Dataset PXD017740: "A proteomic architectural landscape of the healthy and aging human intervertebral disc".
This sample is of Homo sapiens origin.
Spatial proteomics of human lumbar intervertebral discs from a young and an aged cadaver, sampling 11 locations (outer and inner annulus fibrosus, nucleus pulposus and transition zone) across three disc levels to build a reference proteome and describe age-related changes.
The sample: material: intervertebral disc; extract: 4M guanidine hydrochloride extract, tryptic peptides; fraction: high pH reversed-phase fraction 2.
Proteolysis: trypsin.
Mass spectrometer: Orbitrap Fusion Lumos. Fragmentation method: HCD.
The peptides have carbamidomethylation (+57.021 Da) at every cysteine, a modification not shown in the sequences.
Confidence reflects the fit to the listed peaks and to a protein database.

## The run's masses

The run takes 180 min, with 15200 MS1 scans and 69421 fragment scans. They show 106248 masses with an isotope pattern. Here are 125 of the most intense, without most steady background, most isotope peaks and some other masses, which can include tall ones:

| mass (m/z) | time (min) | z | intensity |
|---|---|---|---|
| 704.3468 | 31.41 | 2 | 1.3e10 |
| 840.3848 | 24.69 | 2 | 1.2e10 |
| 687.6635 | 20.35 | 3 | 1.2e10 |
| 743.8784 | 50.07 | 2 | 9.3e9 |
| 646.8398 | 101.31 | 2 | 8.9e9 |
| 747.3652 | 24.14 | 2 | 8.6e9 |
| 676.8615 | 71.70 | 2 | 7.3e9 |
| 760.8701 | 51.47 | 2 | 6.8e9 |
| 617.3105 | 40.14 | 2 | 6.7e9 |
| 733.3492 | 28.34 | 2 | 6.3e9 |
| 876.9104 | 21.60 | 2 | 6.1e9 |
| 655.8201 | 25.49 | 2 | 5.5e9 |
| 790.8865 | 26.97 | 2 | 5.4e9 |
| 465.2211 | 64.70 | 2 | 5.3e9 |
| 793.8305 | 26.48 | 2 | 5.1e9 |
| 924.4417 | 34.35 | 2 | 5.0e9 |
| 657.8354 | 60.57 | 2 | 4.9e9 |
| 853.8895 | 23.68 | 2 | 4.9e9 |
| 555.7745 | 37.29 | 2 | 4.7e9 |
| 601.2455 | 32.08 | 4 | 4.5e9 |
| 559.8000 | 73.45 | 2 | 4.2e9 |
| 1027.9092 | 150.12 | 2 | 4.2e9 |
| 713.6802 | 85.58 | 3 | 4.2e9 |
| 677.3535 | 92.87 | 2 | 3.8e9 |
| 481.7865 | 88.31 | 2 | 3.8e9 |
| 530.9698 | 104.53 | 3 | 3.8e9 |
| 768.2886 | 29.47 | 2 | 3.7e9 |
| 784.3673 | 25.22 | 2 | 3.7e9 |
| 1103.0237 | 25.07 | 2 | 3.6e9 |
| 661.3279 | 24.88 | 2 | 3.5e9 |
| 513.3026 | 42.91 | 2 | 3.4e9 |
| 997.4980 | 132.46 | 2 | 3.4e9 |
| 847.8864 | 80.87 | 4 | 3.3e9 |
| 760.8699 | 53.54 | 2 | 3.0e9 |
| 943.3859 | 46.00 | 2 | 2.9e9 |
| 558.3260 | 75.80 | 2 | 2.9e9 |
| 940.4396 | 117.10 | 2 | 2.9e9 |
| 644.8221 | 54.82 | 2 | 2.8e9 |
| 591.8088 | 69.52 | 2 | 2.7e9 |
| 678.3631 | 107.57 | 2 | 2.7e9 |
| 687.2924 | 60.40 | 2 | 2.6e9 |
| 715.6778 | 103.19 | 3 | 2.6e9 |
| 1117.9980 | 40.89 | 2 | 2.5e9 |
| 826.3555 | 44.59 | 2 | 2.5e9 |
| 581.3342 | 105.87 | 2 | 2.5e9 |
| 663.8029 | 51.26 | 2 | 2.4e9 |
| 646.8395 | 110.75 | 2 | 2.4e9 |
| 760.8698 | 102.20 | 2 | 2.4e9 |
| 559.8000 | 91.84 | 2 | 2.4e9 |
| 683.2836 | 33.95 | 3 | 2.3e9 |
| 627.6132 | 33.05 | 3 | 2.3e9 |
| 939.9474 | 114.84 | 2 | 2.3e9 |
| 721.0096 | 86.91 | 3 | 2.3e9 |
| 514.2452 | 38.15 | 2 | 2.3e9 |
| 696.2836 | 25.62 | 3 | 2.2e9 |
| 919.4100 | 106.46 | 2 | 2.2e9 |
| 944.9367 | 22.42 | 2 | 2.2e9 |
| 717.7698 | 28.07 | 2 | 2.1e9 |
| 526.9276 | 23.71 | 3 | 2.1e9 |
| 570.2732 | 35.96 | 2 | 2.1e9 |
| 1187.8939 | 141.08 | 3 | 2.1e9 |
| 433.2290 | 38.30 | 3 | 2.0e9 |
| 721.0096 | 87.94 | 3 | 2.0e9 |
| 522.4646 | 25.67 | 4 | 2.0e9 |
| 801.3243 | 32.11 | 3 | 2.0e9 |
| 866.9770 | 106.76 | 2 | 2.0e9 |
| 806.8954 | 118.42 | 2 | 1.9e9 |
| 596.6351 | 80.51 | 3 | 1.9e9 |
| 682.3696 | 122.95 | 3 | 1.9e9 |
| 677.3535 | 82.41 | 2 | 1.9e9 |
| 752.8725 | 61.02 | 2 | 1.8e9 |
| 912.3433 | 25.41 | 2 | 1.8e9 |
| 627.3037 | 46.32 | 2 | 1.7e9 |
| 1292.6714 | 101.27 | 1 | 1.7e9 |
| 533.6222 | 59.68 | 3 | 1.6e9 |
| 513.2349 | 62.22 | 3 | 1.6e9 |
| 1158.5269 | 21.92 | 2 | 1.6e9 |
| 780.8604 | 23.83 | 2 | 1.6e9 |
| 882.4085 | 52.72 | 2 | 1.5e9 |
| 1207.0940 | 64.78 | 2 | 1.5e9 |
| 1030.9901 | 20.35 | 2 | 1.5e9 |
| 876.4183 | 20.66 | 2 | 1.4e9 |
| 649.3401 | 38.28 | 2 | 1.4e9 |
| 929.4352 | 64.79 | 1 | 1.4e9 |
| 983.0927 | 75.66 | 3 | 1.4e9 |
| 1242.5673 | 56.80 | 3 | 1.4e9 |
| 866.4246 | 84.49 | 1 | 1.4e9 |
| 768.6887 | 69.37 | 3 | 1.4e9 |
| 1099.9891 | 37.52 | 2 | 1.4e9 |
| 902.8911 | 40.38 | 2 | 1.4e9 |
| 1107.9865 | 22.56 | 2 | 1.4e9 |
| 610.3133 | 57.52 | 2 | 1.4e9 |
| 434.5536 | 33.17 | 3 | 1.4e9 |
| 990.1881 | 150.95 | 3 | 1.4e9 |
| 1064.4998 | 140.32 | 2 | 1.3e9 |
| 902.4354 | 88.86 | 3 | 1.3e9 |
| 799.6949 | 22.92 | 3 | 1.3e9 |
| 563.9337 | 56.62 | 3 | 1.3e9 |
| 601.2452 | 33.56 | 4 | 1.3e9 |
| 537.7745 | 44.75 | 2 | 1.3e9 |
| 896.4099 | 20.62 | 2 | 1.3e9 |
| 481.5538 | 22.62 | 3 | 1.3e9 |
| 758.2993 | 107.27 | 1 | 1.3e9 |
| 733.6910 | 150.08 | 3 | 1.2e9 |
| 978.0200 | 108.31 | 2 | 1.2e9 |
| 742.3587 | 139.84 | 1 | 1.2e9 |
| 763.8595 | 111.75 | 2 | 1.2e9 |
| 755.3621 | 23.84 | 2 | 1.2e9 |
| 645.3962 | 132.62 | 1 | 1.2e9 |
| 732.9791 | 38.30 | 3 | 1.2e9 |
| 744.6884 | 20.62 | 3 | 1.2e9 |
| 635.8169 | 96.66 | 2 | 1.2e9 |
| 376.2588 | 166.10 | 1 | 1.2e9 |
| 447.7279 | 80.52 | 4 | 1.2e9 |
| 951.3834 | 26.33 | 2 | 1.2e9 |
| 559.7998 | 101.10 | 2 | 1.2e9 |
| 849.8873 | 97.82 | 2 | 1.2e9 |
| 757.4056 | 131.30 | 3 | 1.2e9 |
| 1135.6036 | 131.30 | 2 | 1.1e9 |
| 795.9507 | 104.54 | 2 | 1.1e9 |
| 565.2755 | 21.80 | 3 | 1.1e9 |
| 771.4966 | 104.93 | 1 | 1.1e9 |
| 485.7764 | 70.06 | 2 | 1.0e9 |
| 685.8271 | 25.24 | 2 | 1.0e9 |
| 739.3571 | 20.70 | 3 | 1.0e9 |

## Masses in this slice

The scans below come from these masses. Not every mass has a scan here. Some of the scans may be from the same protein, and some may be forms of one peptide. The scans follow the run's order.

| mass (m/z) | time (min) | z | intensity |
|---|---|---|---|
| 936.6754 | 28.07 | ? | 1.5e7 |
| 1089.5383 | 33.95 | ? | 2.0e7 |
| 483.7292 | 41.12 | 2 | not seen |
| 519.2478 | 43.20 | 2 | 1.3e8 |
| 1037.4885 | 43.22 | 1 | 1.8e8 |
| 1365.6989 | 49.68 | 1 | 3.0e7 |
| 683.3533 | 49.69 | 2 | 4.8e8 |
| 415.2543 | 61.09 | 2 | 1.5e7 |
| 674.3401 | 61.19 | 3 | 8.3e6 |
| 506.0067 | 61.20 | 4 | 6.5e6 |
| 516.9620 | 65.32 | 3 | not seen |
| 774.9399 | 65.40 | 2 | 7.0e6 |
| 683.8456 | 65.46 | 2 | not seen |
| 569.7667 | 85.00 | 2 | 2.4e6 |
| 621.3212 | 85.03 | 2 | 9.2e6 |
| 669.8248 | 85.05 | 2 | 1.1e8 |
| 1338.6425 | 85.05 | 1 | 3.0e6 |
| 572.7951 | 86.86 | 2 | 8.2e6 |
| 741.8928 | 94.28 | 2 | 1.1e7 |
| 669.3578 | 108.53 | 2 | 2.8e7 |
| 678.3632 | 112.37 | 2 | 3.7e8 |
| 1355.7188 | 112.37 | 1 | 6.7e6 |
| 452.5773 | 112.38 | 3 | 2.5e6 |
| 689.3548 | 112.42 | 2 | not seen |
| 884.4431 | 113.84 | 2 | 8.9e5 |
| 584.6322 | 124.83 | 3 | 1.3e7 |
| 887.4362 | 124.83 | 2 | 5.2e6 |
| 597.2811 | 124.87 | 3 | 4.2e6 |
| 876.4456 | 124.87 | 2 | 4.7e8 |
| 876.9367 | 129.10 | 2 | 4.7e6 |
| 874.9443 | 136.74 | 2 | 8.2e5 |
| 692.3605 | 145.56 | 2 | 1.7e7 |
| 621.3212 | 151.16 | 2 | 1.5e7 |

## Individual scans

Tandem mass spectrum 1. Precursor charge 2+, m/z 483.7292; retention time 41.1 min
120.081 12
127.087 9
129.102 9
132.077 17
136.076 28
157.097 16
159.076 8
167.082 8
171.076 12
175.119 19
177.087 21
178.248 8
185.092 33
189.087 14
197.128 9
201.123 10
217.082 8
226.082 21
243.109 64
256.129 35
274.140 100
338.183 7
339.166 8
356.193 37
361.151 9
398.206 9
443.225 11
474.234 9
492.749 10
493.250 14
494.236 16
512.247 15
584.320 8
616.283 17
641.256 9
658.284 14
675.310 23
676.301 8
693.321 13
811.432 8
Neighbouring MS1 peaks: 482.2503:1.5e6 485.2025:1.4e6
Possible sequences:
  NQLSSYPSA: 0.99
Labelled peaks: 136.076 -> imm Y, 157.097 -> internal PS-CO, 159.076 -> y2-H2O, 167.082 -> internal PS-H2O, 177.087 -> y2, 185.092 -> internal PS, 201.123 -> internal LS, 226.082 -> b2-NH3, 243.109 -> b2, 256.129 -> y3-H2O, 274.140 -> y3, 338.183 -> b3-H2O, 339.166 -> b3-NH3, 356.193 -> b3, 443.225 -> b4, 512.247 -> b5-H2O, 675.310 -> b6-H2O, 693.321 -> b6

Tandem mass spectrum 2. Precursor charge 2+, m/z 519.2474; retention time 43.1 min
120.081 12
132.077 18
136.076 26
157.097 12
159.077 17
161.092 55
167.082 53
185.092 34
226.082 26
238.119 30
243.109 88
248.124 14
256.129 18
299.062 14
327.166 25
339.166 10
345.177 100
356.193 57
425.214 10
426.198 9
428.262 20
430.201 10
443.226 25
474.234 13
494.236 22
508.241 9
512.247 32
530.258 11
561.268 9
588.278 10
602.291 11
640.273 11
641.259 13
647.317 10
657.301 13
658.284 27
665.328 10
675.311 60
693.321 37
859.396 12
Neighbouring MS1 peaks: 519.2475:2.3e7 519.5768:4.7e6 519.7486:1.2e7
Against scan 1, the neutral mass is about 71.04 Da heavier. The peaks in common include that scan's b2, b3, b4 and b6. Shifted by that mass: that scan's y2 to 248.124 (y3 here), y3 to 345.177 (y4 here).
Possible sequences:
  NQLSSYPSAA: 0.99
Labelled peaks: 136.076 -> imm Y, 157.097 -> internal PS-CO, 159.077 -> internal SA, 161.092 -> y2, 167.082 -> internal PS-H2O, 185.092 -> internal PS, 226.082 -> b2-NH3, 238.119 -> internal PSA-H2O, 243.109 -> b2, 248.124 -> y3, 256.129 -> internal PSA, 327.166 -> y4-H2O, 339.166 -> b3-NH3, 345.177 -> y4, 356.193 -> b3, 425.214 -> b4-H2O, 426.198 -> b4-NH3, 443.226 -> b4, 508.241 -> y5, 512.247 -> b5-H2O, 530.258 -> b5, 665.328 -> a6, 675.311 -> b6-H2O, 693.321 -> b6, 859.396 -> b8-H2O

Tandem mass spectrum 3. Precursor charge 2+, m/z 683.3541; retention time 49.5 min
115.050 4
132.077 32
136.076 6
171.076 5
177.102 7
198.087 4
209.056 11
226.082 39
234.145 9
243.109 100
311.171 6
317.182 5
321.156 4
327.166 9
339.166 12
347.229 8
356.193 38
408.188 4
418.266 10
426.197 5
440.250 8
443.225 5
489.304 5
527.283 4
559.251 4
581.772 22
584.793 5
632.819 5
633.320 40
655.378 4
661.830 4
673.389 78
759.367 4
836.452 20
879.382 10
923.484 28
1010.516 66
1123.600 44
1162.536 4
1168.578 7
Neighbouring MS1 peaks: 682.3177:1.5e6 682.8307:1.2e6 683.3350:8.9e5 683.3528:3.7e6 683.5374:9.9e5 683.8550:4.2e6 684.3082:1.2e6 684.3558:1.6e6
Relative to scan 2, this peptide measures about 328.21 Da heavier. The peaks in common include that scan's b2, b3 and b4. Moved by the same mass: scan 2's y2 to 489.304 (y5 here), y4 to 673.389 (y7 here), y5 to 836.452 (y8 here).
Possible sequences:
  NQLSSYPSAALSK: 0.99
Labelled peaks: 136.076 -> imm Y, 226.082 -> b2-NH3, 234.145 -> y2, 243.109 -> b2, 327.166 -> internal PSAA, 339.166 -> b3-NH3, 347.229 -> y3, 356.193 -> b3, 418.266 -> y4, 426.197 -> b4-NH3, 440.250 -> internal PSAAL, 443.225 -> b4, 489.304 -> y5, 527.283 -> internal PSAALS, 655.378 -> y7-H2O, 673.389 -> y7, 836.452 -> y8, 923.484 -> y9, 1010.516 -> y10, 1123.600 -> y11

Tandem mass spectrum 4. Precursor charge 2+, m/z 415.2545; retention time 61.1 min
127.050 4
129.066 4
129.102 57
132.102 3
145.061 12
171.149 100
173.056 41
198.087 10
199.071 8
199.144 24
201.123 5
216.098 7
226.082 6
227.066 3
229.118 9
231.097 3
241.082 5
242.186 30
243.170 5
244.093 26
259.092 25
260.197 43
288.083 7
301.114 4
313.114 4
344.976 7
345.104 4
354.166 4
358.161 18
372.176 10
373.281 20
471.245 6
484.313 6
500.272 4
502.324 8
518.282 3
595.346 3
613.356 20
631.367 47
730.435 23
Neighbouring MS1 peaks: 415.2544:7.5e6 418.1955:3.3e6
Possible sequences:
  VVEELKL: 0.99
Labelled peaks: 132.102 -> y1, 171.149 -> a2, 199.144 -> b2, 201.123 -> internal VE-CO, 229.118 -> internal VE, 231.097 -> internal EE-CO, 241.082 -> internal EE-H2O, 242.186 -> y2-H2O, 243.170 -> y2-NH3, 259.092 -> internal EE, 260.197 -> y2, 354.166 -> internal EEL-H2O, 358.161 -> internal VEE, 372.176 -> internal EEL, 373.281 -> y3, 471.245 -> internal VEEL, 484.313 -> y4-H2O, 500.272 -> internal EELK, 502.324 -> y4, 613.356 -> y5-H2O, 631.367 -> y5, 730.435 -> y6

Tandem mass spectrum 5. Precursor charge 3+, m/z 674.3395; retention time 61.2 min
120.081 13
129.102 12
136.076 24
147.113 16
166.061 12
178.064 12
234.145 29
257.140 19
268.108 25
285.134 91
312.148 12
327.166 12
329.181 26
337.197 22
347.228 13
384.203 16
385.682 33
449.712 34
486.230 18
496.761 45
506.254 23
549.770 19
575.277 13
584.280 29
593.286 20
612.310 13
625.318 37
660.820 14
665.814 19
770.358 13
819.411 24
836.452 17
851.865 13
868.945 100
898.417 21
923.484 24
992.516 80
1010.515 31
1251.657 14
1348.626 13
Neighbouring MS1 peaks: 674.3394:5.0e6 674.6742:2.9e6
Compared with scan 3, the neutral mass is about 655.30 Da heavier. The peaks in common include that scan's y2, y3, y8, y9 and y10. Moved by the same mass: scan 3's b2 to 898.417 (b7 here).
Possible sequences:
  FHVDRN[Deamidated]QLSSYPSAALSK: 0.98
Labelled peaks: 120.081 -> imm F, 129.102 -> y1-H2O, 136.076 -> imm Y, 147.113 -> y1, 234.145 -> y2, 257.140 -> a2, 285.134 -> b2, 327.166 -> internal PSAA, 329.181 -> internal QLS, 337.197 -> y7^2, 347.228 -> y3, 384.203 -> b3, 385.682 -> b6^2, 449.712 -> b7^2, 486.230 -> internal VDRN[Deamidated], 506.254 -> b8^2, 549.770 -> b9^2, 584.280 -> b10-H2O^2, 593.286 -> b10^2, 625.318 -> y17^3, 665.814 -> b11-H2O^2, 770.358 -> b6, 819.411 -> y15^2, 836.452 -> y8, 868.945 -> y16^2, 898.417 -> b7, 923.484 -> y9, 1010.515 -> y10, 1251.657 -> y12, 1348.626 -> b11

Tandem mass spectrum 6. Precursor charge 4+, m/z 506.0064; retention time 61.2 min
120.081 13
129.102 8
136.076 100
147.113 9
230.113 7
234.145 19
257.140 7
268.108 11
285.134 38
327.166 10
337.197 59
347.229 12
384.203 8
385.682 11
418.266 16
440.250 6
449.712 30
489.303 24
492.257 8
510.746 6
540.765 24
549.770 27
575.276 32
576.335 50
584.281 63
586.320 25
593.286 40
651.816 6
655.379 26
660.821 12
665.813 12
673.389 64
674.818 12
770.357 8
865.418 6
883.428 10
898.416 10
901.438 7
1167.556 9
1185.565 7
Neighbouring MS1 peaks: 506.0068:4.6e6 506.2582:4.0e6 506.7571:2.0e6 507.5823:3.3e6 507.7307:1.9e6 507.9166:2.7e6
The same neutral mass as scan 5, at another charge and at about the same time. Recurring here: that scan's b7, b7^2, b9^2, b10^2, y1, y2, y3 and y7^2.
Possible sequences:
  FHVDRN[Deamidated]QLSSYPSAALSK: 0.95
Labelled peaks: 120.081 -> imm F, 129.102 -> y1-H2O, 136.076 -> imm Y, 147.113 -> y1, 230.113 -> internal SAA, 234.145 -> y2, 257.140 -> a2, 285.134 -> b2, 327.166 -> internal PSAA, 337.197 -> y7^2, 347.229 -> y3, 384.203 -> b3, 385.682 -> b6^2, 418.266 -> y4, 440.250 -> internal PSAAL, 449.712 -> b7^2, 489.303 -> y5, 540.765 -> b9-H2O^2, 549.770 -> b9^2, 576.335 -> y6, 584.281 -> b10-H2O^2, 593.286 -> b10^2, 655.379 -> y7-H2O, 665.813 -> b11-H2O^2, 673.389 -> y7, 674.818 -> b11^2, 770.357 -> b6, 898.416 -> b7, 1167.556 -> b10-H2O, 1185.565 -> b10

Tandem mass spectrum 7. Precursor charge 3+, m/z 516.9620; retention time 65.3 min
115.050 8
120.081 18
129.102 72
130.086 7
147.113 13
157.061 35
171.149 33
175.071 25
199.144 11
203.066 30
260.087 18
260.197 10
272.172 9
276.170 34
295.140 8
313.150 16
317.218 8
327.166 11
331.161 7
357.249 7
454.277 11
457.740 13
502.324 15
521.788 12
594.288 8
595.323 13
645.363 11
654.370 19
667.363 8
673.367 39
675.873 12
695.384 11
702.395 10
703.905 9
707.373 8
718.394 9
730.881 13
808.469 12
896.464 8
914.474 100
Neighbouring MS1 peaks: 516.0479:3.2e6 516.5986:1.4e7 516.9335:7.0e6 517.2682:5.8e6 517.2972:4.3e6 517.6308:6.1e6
Possible sequences:
  [Carbamyl]-VVEELKLSHNPLK: 0.45
  VVEELK[Carbamyl]LSHNPLK: 0.45
The doubt is over which residue is modified.
Labelled peaks, taking the likeliest candidate: 129.102 -> y1-H2O, 130.086 -> y1-NH3, 147.113 -> y1, 260.197 -> y2, 357.249 -> y3, 645.363 -> y11-H2O^2, 654.370 -> y11^2, 695.384 -> y6, 703.905 -> y12^2, 808.469 -> y7

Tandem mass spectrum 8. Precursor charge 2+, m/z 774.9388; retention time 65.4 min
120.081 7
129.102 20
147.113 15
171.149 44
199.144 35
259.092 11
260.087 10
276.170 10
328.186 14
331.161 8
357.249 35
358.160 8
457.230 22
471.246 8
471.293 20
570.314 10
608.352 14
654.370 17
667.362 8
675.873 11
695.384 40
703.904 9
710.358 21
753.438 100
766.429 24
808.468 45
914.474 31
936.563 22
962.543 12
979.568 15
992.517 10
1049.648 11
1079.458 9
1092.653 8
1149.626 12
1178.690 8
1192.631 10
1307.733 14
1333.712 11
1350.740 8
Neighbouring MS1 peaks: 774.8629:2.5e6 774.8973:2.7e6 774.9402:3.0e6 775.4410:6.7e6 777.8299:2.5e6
Against scan 4, the neutral mass is about 719.37 Da heavier. The peaks in common include that scan's b2. Shifted by that mass: that scan's y2 to 979.568 (y8 here), y3 to 1092.653 (y9 here), y5 to 1350.740 (y11 here).
Possible sequences:
  VVEELK[Carbamyl]LSHNPLK: 0.90
Labelled peaks: 129.102 -> y1-H2O, 147.113 -> y1, 171.149 -> a2, 199.144 -> b2, 259.092 -> internal EE, 328.186 -> b3, 357.249 -> y3, 358.160 -> internal VEE, 457.230 -> b4, 471.246 -> internal VEEL, 471.293 -> y4, 570.314 -> b5, 608.352 -> y5, 667.362 -> y11-NH3^2, 675.873 -> y11^2, 695.384 -> y6, 766.429 -> precursor-NH3^2, 808.468 -> y7, 962.543 -> y8-NH3, 979.568 -> y8, 1092.653 -> y9, 1192.631 -> b10, 1333.712 -> y11-NH3, 1350.740 -> y11

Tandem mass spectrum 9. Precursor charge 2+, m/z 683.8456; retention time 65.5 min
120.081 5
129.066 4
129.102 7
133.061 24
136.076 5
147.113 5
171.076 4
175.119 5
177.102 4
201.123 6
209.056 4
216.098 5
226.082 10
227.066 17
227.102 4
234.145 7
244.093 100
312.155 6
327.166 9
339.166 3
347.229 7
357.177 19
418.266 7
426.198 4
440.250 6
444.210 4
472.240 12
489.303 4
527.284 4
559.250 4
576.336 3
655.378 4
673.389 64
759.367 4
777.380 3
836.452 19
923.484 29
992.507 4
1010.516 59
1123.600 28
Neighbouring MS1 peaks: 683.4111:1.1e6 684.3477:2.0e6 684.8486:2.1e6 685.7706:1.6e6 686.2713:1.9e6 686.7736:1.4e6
Compared with scan 3, this peptide measures about 0.98 Da heavier. Recurring here: scan 3's y3, y4, y5, y7, y8, y9, y10 and y11. Shifted by that mass: that scan's b2 to 244.093, b3 to 357.177, b4 to 444.210.
Possible sequences:
  N[Deamidated]QLSSYPSAALSK: 0.80
  NQ[Deamidated]LSSYPSAALSK: 0.20
The doubt is over which residue is modified.
Labelled peaks, taking the likeliest candidate: 129.102 -> y1-H2O, 136.076 -> imm Y, 147.113 -> y1, 201.123 -> internal LS, 216.098 -> a2, 226.082 -> b2-H2O, 227.066 -> b2-NH3, 234.145 -> y2, 244.093 -> b2, 327.166 -> internal PSAA, 339.166 -> b3-H2O, 347.229 -> y3, 357.177 -> b3, 418.266 -> y4, 426.198 -> b4-H2O, 440.250 -> internal PSAAL, 444.210 -> b4, 489.303 -> y5, 527.284 -> internal PSAALS, 576.336 -> y6, 655.378 -> y7-H2O, 673.389 -> y7, 836.452 -> y8, 923.484 -> y9, 992.507 -> y10-H2O, 1010.516 -> y10, 1123.600 -> y11

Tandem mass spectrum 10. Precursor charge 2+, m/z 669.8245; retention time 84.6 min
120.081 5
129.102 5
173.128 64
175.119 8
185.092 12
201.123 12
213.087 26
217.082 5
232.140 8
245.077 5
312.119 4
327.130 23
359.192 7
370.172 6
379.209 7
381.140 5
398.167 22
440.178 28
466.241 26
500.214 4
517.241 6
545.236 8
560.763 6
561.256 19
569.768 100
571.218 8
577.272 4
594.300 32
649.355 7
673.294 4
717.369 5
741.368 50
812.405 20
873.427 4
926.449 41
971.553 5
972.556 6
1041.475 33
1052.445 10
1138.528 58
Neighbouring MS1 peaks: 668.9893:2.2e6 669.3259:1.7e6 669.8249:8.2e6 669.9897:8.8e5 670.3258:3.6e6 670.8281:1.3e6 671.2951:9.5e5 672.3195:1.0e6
Possible sequences:
  SIPDNAFQSFGR: 0.99
Labelled peaks: 120.081 -> imm F, 173.128 -> a2, 175.119 -> y1, 185.092 -> internal PD-CO, 201.123 -> b2, 213.087 -> internal PD, 232.140 -> y2, 327.130 -> internal PDN, 379.209 -> y3, 398.167 -> internal PDNA, 466.241 -> y4, 545.236 -> internal PDNAF, 560.763 -> y10-H2O^2, 561.256 -> y10-NH3^2, 569.768 -> y10^2, 577.272 -> y5-NH3, 594.300 -> y5, 673.294 -> internal PDNAFQ, 741.368 -> y6, 812.405 -> y7, 926.449 -> y8, 1041.475 -> y9, 1138.528 -> y10

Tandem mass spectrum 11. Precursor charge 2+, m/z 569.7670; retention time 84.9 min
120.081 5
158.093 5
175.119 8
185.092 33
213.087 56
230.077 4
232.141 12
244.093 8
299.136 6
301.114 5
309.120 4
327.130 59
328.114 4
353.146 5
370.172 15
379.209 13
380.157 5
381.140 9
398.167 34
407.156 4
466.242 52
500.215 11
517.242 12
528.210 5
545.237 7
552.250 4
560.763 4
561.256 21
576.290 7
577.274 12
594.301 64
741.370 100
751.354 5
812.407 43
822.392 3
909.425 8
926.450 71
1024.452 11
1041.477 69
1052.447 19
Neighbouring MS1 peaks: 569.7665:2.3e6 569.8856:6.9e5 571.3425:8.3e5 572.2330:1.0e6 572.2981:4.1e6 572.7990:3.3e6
Against scan 10, this peptide measures about 200.11 Da lighter. The peaks in common include scan 10's y2, y3, y4, y5, y6, y7, y8 and y9.
Possible sequences:
  PDNAFQSFGR: 0.99
Labelled peaks: 120.081 -> imm F, 158.093 -> y1-NH3, 175.119 -> y1, 185.092 -> a2, 213.087 -> b2, 230.077 -> internal DN, 232.141 -> y2, 299.136 -> a3, 301.114 -> internal DNA, 309.120 -> b3-H2O, 327.130 -> b3, 370.172 -> a4, 379.209 -> y3, 380.157 -> b4-H2O, 381.140 -> b4-NH3, 398.167 -> b4, 466.242 -> y4, 517.242 -> a5, 528.210 -> b5-NH3, 545.237 -> b5, 560.763 -> precursor-H2O^2, 561.256 -> precursor-NH3^2, 576.290 -> y5-H2O, 577.274 -> y5-NH3, 594.301 -> y5, 741.370 -> y6, 812.407 -> y7, 909.425 -> y8-NH3, 926.450 -> y8, 1024.452 -> y9-NH3, 1041.477 -> y9

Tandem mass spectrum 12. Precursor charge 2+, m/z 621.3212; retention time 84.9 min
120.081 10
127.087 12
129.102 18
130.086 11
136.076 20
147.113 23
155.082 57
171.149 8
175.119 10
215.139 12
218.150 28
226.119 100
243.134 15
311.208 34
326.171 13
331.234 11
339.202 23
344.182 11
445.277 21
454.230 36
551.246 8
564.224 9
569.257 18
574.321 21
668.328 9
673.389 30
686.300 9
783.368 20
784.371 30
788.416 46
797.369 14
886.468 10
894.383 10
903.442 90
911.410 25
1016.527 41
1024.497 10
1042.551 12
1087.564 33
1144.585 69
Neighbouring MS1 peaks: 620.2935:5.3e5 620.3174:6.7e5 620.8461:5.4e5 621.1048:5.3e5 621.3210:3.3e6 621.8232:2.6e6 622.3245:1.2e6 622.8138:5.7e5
Possible sequences:
  PGALDDVENLAK: 0.99
Labelled peaks: 127.087 -> a2, 129.102 -> y1-H2O, 130.086 -> y1-NH3, 147.113 -> y1, 155.082 -> b2, 218.150 -> y2, 226.119 -> b3, 311.208 -> a4, 331.234 -> y3, 339.202 -> b4, 445.277 -> y4, 454.230 -> b5, 551.246 -> b6-H2O, 569.257 -> b6, 574.321 -> y5, 668.328 -> b7, 673.389 -> y6, 788.416 -> y7, 797.369 -> b8, 894.383 -> b9-NH3, 903.442 -> y8, 911.410 -> b9, 1016.527 -> y9, 1024.497 -> b10, 1087.564 -> y10, 1144.585 -> y11

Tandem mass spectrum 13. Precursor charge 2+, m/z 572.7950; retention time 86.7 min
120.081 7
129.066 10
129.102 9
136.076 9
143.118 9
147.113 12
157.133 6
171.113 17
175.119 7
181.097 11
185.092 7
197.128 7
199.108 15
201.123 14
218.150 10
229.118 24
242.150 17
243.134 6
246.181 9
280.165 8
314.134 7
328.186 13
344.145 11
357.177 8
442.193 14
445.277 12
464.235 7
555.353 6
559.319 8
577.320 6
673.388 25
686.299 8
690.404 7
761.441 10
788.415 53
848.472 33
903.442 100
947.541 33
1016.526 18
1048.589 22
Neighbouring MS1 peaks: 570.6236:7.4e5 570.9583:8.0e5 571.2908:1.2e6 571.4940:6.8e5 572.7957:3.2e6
Relative to scan 12, the neutral mass is about 97.05 Da lighter. Shared peaks include scan 12's y1, y2, y4, y6, y7, y8 and y9. Shifted by that mass: that scan's b3 to 129.066 (b2 here), b4 to 242.150 (b3 here), b5 to 357.177 (b4 here).
Possible sequences:
  GALDDVENLAK: 0.99
Labelled peaks: 129.066 -> b2, 129.102 -> y1-H2O, 147.113 -> y1, 201.123 -> y2-NH3, 218.150 -> y2, 229.118 -> internal LD, 242.150 -> b3, 344.145 -> internal LDD, 357.177 -> b4, 445.277 -> y4, 673.388 -> y6, 788.415 -> y7, 903.442 -> y8, 1016.526 -> y9

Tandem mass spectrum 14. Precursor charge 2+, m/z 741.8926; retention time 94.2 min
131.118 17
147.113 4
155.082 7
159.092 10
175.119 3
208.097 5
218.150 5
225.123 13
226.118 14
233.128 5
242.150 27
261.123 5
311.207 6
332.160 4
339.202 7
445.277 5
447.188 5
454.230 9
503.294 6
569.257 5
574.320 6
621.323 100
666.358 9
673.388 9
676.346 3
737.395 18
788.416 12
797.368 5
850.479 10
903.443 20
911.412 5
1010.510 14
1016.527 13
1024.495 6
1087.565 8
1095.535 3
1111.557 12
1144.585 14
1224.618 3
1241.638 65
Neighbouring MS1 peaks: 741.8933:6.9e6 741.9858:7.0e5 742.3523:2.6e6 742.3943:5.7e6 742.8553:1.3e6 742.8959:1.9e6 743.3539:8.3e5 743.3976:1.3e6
Relative to scan 12, this peptide measures about 241.14 Da heavier. Recurring here: that scan's y4, y5, y6, y7, y8, y9, y10 and y11.
Possible sequences:
  LQPGALDDVENLAK: 0.99
Labelled peaks: 147.113 -> y1, 155.082 -> internal PG, 218.150 -> y2, 225.123 -> b2-NH3, 226.118 -> internal QP, 242.150 -> b2, 311.207 -> a3, 339.202 -> b3, 445.277 -> y4, 454.230 -> internal PGALD, 569.257 -> internal PGALDD, 574.320 -> y5, 621.323 -> y12^2, 673.388 -> y6, 676.346 -> y13-H2O^2, 788.416 -> y7, 903.443 -> y8, 1016.527 -> y9, 1087.565 -> y10, 1144.585 -> y11, 1224.618 -> y12-NH3, 1241.638 -> y12

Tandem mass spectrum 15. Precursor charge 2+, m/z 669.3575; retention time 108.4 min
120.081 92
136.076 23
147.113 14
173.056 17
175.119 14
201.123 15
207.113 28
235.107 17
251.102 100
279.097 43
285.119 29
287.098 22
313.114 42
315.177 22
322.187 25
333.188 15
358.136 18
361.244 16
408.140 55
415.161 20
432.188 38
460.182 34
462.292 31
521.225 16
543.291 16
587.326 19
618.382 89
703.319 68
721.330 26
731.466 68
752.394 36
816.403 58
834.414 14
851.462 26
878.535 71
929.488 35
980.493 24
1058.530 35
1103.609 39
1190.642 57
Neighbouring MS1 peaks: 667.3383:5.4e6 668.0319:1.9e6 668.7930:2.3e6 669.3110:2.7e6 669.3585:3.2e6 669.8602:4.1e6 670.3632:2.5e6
Possible sequences:
  FSD[Dehydrated]GAFLGVTTLK: 0.85
Labelled peaks: 120.081 -> imm F, 147.113 -> y1, 207.113 -> a2, 235.107 -> b2, 313.114 -> internal SD[Dehydrated]GA, 361.244 -> y3, 432.188 -> a5, 460.182 -> b5, 462.292 -> y4, 618.382 -> y6, 731.466 -> y7, 878.535 -> y8, 1103.609 -> y11, 1190.642 -> y12

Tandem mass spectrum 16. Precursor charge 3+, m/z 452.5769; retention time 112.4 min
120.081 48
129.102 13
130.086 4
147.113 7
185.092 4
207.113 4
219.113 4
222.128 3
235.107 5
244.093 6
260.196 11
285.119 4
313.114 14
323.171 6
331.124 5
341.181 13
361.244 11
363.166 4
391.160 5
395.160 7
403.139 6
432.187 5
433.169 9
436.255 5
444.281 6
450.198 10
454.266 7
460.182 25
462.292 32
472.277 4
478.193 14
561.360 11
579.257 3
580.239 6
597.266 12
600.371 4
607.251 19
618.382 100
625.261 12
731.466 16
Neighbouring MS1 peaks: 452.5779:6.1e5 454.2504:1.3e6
Compared with scan 15, the neutral mass is about 18.01 Da heavier. The peaks in common include that scan's b2, y1, y3, y4, y6 and y7. Moved by the same mass: that scan's b5 to 478.193.
Possible sequences:
  FSDGAFLGVTTLK: 0.99
Labelled peaks: 120.081 -> imm F, 129.102 -> y1-H2O, 130.086 -> y1-NH3, 147.113 -> y1, 207.113 -> a2, 219.113 -> internal AF, 235.107 -> b2, 244.093 -> internal DGA, 260.196 -> y2, 331.124 -> internal SDGA, 361.244 -> y3, 391.160 -> internal DGAF, 444.281 -> y4-H2O, 450.198 -> a5, 460.182 -> b5-H2O, 462.292 -> y4, 478.193 -> b5, 561.360 -> y5, 597.266 -> a6, 600.371 -> y6-H2O, 607.251 -> b6-H2O, 618.382 -> y6, 625.261 -> b6, 731.466 -> y7

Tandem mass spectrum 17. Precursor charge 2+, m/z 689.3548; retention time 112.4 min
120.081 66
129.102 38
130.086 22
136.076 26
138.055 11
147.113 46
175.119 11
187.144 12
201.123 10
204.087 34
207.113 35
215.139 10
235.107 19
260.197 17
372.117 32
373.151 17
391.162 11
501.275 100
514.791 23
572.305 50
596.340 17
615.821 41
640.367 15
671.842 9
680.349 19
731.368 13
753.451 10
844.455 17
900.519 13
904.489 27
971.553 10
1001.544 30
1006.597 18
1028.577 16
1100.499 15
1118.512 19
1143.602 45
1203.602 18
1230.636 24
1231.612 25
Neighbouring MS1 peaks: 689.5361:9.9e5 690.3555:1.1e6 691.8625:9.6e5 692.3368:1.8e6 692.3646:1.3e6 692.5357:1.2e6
Possible sequences: unassigned

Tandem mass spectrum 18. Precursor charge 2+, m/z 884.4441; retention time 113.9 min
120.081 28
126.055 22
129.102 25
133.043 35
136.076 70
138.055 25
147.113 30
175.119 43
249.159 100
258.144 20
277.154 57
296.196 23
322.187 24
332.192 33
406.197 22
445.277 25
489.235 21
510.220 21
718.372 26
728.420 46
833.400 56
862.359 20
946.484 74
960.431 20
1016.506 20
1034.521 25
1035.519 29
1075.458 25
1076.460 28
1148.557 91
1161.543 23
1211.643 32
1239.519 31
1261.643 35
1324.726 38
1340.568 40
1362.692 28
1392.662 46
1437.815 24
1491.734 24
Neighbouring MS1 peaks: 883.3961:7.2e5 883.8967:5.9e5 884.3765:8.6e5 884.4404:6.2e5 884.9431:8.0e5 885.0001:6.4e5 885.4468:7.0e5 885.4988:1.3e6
Possible sequences:
  YLETLW[Oxidation]LDNTNLEK: 0.90
Labelled peaks: 129.102 -> y1-H2O, 136.076 -> imm Y, 147.113 -> y1, 249.159 -> a2, 258.144 -> y2-H2O, 277.154 -> b2, 406.197 -> b3, 489.235 -> b4-H2O, 718.372 -> y6, 833.400 -> y7, 946.484 -> y8, 1148.557 -> y9, 1261.643 -> y10, 1362.692 -> y11, 1491.734 -> y12

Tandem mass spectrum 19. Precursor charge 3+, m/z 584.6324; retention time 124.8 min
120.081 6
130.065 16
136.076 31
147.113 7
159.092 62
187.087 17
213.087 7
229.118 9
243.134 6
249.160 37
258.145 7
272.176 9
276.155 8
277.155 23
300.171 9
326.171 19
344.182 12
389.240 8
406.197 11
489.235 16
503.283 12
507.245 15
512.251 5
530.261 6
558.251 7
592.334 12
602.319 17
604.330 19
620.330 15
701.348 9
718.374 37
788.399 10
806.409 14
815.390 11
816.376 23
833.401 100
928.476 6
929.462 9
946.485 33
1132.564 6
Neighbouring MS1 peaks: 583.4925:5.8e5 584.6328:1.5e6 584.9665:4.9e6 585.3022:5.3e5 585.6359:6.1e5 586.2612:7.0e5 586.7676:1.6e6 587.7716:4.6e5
Compared with scan 18, this peptide measures about 16.00 Da lighter. Recurring here: that scan's b2, b3, y1, y6, y7 and y8. Moved by the same mass: that scan's y9 to 1132.564.
Possible sequences:
  YLETLWLDNTNLEK: 0.99
Labelled peaks: 136.076 -> imm Y, 147.113 -> y1, 159.092 -> imm W, 229.118 -> internal LD, 243.134 -> internal LE, 249.160 -> a2, 258.145 -> y2-H2O, 272.176 -> internal LW-CO, 276.155 -> y2, 277.155 -> b2, 300.171 -> internal LW, 326.171 -> internal LET-H2O, 344.182 -> internal LET, 389.240 -> y3, 406.197 -> b3, 489.235 -> b4-H2O, 503.283 -> y4, 507.245 -> b4, 530.261 -> internal ETLW, 592.334 -> a5, 602.319 -> b5-H2O, 604.330 -> y5, 620.330 -> b5, 701.348 -> y6-NH3, 718.374 -> y6, 788.399 -> b6-H2O, 806.409 -> b6, 815.390 -> y7-H2O, 816.376 -> y7-NH3, 833.401 -> y7, 928.476 -> y8-H2O, 929.462 -> y8-NH3, 946.485 -> y8, 1132.564 -> y9

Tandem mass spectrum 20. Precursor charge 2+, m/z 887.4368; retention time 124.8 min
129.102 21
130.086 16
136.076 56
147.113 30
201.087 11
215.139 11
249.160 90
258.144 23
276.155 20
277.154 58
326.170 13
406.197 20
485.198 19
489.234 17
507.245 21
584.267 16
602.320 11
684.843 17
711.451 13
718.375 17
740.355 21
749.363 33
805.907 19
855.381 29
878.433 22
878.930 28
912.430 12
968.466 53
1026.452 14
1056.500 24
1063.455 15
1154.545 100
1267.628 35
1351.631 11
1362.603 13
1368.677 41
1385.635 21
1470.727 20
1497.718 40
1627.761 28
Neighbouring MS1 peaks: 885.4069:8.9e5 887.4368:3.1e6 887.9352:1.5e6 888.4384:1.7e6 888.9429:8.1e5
Against scan 19, this peptide measures about 21.98 Da heavier. The peaks in common include that scan's b2, b3, b4, y1, y2 and y6. Shifted by that mass: that scan's y7 to 855.381, y8 to 968.466, y9 to 1154.545.
Possible sequences:
  YLETLWLDNTNLEK, carrying a sodium ion in place of a proton (+21.982 Da) at an undetermined site: 0.90
Labelled peaks: 129.102 -> y1-H2O, 130.086 -> y1-NH3, 136.076 -> imm Y, 147.113 -> y1, 215.139 -> internal TL, 249.160 -> a2, 258.144 -> y2-H2O, 276.155 -> y2, 277.154 -> b2, 406.197 -> b3, 489.234 -> b4-H2O, 507.245 -> b4, 602.320 -> b5-H2O, 684.843 -> y11^2, 718.375 -> y6, 740.355 -> y12-H2O^2, 749.363 -> y12^2, 805.907 -> y13^2, 855.381 -> y7, 878.433 -> precursor-H2O^2, 878.930 -> precursor-NH3^2, 968.466 -> y8, 1056.500 -> b8, 1154.545 -> y9, 1267.628 -> y10, 1368.677 -> y11, 1385.635 -> b11, 1497.718 -> y12, 1627.761 -> b13

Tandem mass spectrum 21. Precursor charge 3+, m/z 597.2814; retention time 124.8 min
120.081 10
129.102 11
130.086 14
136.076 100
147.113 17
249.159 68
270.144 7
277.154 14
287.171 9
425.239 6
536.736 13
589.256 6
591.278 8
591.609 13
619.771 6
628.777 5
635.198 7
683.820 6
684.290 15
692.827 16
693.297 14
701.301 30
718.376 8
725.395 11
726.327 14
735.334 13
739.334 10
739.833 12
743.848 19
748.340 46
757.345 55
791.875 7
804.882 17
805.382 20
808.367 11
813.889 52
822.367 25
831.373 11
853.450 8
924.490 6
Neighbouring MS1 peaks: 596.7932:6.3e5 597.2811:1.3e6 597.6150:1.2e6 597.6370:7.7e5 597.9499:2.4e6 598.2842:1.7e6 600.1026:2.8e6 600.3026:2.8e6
Possible sequences:
  YLETLWLDNTNLEK and a calcium ion in place of two protons (+37.947 Da), position not fixed by the fragments: 0.40
Labelled peaks: 129.102 -> y1-H2O, 130.086 -> y1-NH3, 136.076 -> imm Y, 147.113 -> y1, 249.159 -> a2, 277.154 -> b2, 591.278 -> precursor-H2O^3, 591.609 -> precursor-NH3^3, 683.820 -> y11-H2O^2, 692.827 -> y11^2, 718.376 -> y6, 748.340 -> y12-H2O^2, 757.345 -> y12^2, 804.882 -> y13-H2O^2, 805.382 -> y13-NH3^2, 813.889 -> y13^2

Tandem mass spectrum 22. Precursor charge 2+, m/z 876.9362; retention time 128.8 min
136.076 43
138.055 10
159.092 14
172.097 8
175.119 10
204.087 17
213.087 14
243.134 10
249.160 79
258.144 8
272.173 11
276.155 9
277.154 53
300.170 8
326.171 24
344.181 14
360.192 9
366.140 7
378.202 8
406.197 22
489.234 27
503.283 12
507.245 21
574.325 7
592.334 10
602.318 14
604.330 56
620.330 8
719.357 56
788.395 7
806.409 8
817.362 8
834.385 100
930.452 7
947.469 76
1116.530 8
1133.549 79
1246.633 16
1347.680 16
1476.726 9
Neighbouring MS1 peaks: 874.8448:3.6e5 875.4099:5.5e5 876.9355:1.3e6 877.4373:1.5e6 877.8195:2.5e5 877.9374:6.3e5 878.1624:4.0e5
Relative to scan 19, the neutral mass is about 0.98 Da heavier. Shared peaks include that scan's b2, b3, b4, b5, b6, y2, y4 and y5. Shifted by that mass: scan 19's y6 to 719.357, y7 to 834.385, y8 to 947.469, y9 to 1133.549.
Possible sequences:
  YLETLWLDN[Deamidated]TNLEK: 0.98
Labelled peaks: 136.076 -> imm Y, 159.092 -> imm W, 243.134 -> internal LE, 249.160 -> a2, 258.144 -> y2-H2O, 276.155 -> y2, 277.154 -> b2, 300.170 -> internal LW, 326.171 -> internal LET-H2O, 344.181 -> internal LET, 378.202 -> a3, 406.197 -> b3, 489.234 -> b4-H2O, 503.283 -> y4, 507.245 -> b4, 592.334 -> a5, 602.318 -> b5-H2O, 604.330 -> y5, 620.330 -> b5, 719.357 -> y6, 788.395 -> b6-H2O, 806.409 -> b6, 817.362 -> y7-NH3, 834.385 -> y7, 947.469 -> y8, 1116.530 -> y9-NH3, 1133.549 -> y9, 1246.633 -> y10, 1347.680 -> y11, 1476.726 -> y12

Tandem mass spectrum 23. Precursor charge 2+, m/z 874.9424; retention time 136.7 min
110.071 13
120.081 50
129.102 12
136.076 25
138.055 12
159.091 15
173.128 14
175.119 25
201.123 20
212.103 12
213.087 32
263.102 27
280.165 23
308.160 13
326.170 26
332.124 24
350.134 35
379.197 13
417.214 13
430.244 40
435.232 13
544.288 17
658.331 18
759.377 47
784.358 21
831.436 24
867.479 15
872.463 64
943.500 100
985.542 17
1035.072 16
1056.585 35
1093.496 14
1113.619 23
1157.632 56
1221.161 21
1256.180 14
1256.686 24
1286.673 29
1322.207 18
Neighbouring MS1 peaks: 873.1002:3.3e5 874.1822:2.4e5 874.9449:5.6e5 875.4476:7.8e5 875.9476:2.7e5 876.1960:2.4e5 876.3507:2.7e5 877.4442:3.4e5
Possible sequences:
  FDSLETLALTNNPWK: 0.99
Labelled peaks: 120.081 -> imm F, 129.102 -> y1-H2O, 159.091 -> imm W, 173.128 -> internal SL-CO, 201.123 -> internal SL, 212.103 -> internal NP, 263.102 -> b2, 332.124 -> b3-H2O, 350.134 -> b3, 430.244 -> y3, 544.288 -> y4, 658.331 -> y5, 759.377 -> y6, 872.463 -> y7, 943.500 -> y8, 1056.585 -> y9, 1157.632 -> y10, 1286.673 -> y11

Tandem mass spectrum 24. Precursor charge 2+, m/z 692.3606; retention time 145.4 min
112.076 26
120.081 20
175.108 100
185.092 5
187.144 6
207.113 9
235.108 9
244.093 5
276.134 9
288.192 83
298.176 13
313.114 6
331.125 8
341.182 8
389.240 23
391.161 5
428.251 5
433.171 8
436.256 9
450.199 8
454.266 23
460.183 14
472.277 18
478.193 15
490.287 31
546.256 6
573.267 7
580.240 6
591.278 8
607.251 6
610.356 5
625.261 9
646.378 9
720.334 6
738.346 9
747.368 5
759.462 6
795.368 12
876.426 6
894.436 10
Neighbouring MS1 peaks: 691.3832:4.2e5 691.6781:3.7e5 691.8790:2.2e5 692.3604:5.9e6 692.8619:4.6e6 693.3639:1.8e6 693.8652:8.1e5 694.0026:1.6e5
Possible sequences: no reliable match

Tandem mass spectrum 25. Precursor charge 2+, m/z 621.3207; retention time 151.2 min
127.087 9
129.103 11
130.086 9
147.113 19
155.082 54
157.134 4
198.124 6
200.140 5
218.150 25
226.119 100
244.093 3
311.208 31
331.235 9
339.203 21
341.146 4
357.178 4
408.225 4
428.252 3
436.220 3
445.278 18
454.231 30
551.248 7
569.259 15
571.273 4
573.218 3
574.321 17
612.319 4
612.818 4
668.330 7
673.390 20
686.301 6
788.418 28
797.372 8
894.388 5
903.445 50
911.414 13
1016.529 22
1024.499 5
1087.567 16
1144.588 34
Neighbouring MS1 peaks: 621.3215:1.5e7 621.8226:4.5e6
Same precursor as scan 12, but 66 min later. The peaks in common include that scan's y4, y5, y6, y7, y8, y9, y10 and y11.
Possible sequences:
  PGALDDVENLAK: 0.99
Labelled peaks: 127.087 -> a2, 129.103 -> y1-H2O, 130.086 -> y1-NH3, 147.113 -> y1, 155.082 -> b2, 198.124 -> a3, 200.140 -> y2-H2O, 218.150 -> y2, 226.119 -> b3, 244.093 -> internal EN, 311.208 -> a4, 331.235 -> y3, 339.203 -> b4, 357.178 -> internal ENL, 428.252 -> y4-NH3, 436.220 -> b5-H2O, 445.278 -> y4, 454.231 -> b5, 551.248 -> b6-H2O, 569.259 -> b6, 574.321 -> y5, 612.319 -> precursor-H2O^2, 612.818 -> precursor-H2O^2 isotope, 668.330 -> b7, 673.390 -> y6, 788.418 -> y7, 797.372 -> b8, 894.388 -> b9-NH3, 903.445 -> y8, 911.414 -> b9, 1016.529 -> y9, 1024.499 -> b10, 1087.567 -> y10, 1144.588 -> y11

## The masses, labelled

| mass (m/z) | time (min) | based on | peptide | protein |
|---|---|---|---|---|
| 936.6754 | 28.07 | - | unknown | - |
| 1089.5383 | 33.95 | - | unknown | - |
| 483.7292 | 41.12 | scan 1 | NQLSSYPSA | CHAD |
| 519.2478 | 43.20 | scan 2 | NQLSSYPSAA | CHAD |
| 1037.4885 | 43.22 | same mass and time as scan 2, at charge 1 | NQLSSYPSAA | CHAD |
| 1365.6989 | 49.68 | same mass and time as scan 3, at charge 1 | NQLSSYPSAALSK | CHAD |
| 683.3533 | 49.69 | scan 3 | NQLSSYPSAALSK | CHAD |
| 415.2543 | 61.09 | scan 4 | VVEELKL | CHAD |
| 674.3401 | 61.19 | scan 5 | FHVDRN[Deamidated]QLSSYPSAALSK | CHAD |
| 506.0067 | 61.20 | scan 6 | FHVDRN[Deamidated]QLSSYPSAALSK | CHAD |
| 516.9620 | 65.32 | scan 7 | [Carbamyl]-VVEELKLSHNPLK (site uncertain) | CHAD |
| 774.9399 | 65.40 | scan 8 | VVEELK[Carbamyl]LSHNPLK | CHAD |
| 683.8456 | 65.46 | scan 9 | N[Deamidated]QLSSYPSAALSK (site uncertain) | CHAD |
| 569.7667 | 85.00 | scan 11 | PDNAFQSFGR | CHAD |
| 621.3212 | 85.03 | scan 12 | PGALDDVENLAK | CHAD |
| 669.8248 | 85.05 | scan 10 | SIPDNAFQSFGR | CHAD |
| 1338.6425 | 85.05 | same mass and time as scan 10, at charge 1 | SIPDNAFQSFGR | CHAD |
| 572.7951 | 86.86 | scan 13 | GALDDVENLAK | CHAD |
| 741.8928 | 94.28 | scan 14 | LQPGALDDVENLAK | CHAD |
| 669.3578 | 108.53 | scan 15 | FSD[Dehydrated]GAFLGVTTLK | CHAD |
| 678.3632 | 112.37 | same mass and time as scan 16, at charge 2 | FSDGAFLGVTTLK | CHAD |
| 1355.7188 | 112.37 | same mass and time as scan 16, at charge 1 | FSDGAFLGVTTLK | CHAD |
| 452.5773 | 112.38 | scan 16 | FSDGAFLGVTTLK | CHAD |
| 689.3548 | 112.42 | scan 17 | unknown | - |
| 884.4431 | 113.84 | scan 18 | YLETLW[Oxidation]LDNTNLEK | CHAD |
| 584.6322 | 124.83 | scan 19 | YLETLWLDNTNLEK | CHAD |
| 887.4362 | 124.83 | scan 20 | YLETLWLDNTNLEK and a sodium ion in place of a proton (+21.982 Da), position not fixed by the fragments | CHAD |
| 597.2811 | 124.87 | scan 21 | YLETLWLDNTNLEK, carrying a calcium ion in place of two protons (+37.947 Da) at an undetermined site (only a guess) | CHAD, if the peptide is right |
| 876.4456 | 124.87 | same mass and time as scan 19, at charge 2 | YLETLWLDNTNLEK | CHAD |
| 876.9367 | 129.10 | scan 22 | YLETLWLDN[Deamidated]TNLEK | CHAD |
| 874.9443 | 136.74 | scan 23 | FDSLETLALTNNPWK | CHAD |
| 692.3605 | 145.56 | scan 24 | unknown | - |
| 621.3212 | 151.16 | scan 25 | PGALDDVENLAK | CHAD |

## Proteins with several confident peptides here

- Scans 1, 2, 3, 4, 5, 6, 7, 8, 9, 10, 11, 12, 13, 14, 15, 16, 18, 19, 20, 22, 23 and 25: 14 peptides of Chondroadherin (CHAD, O15335). These scans cover residues 186-217, 220-271 and 289-303 of its 359 residues. Scan 21 may belong here too.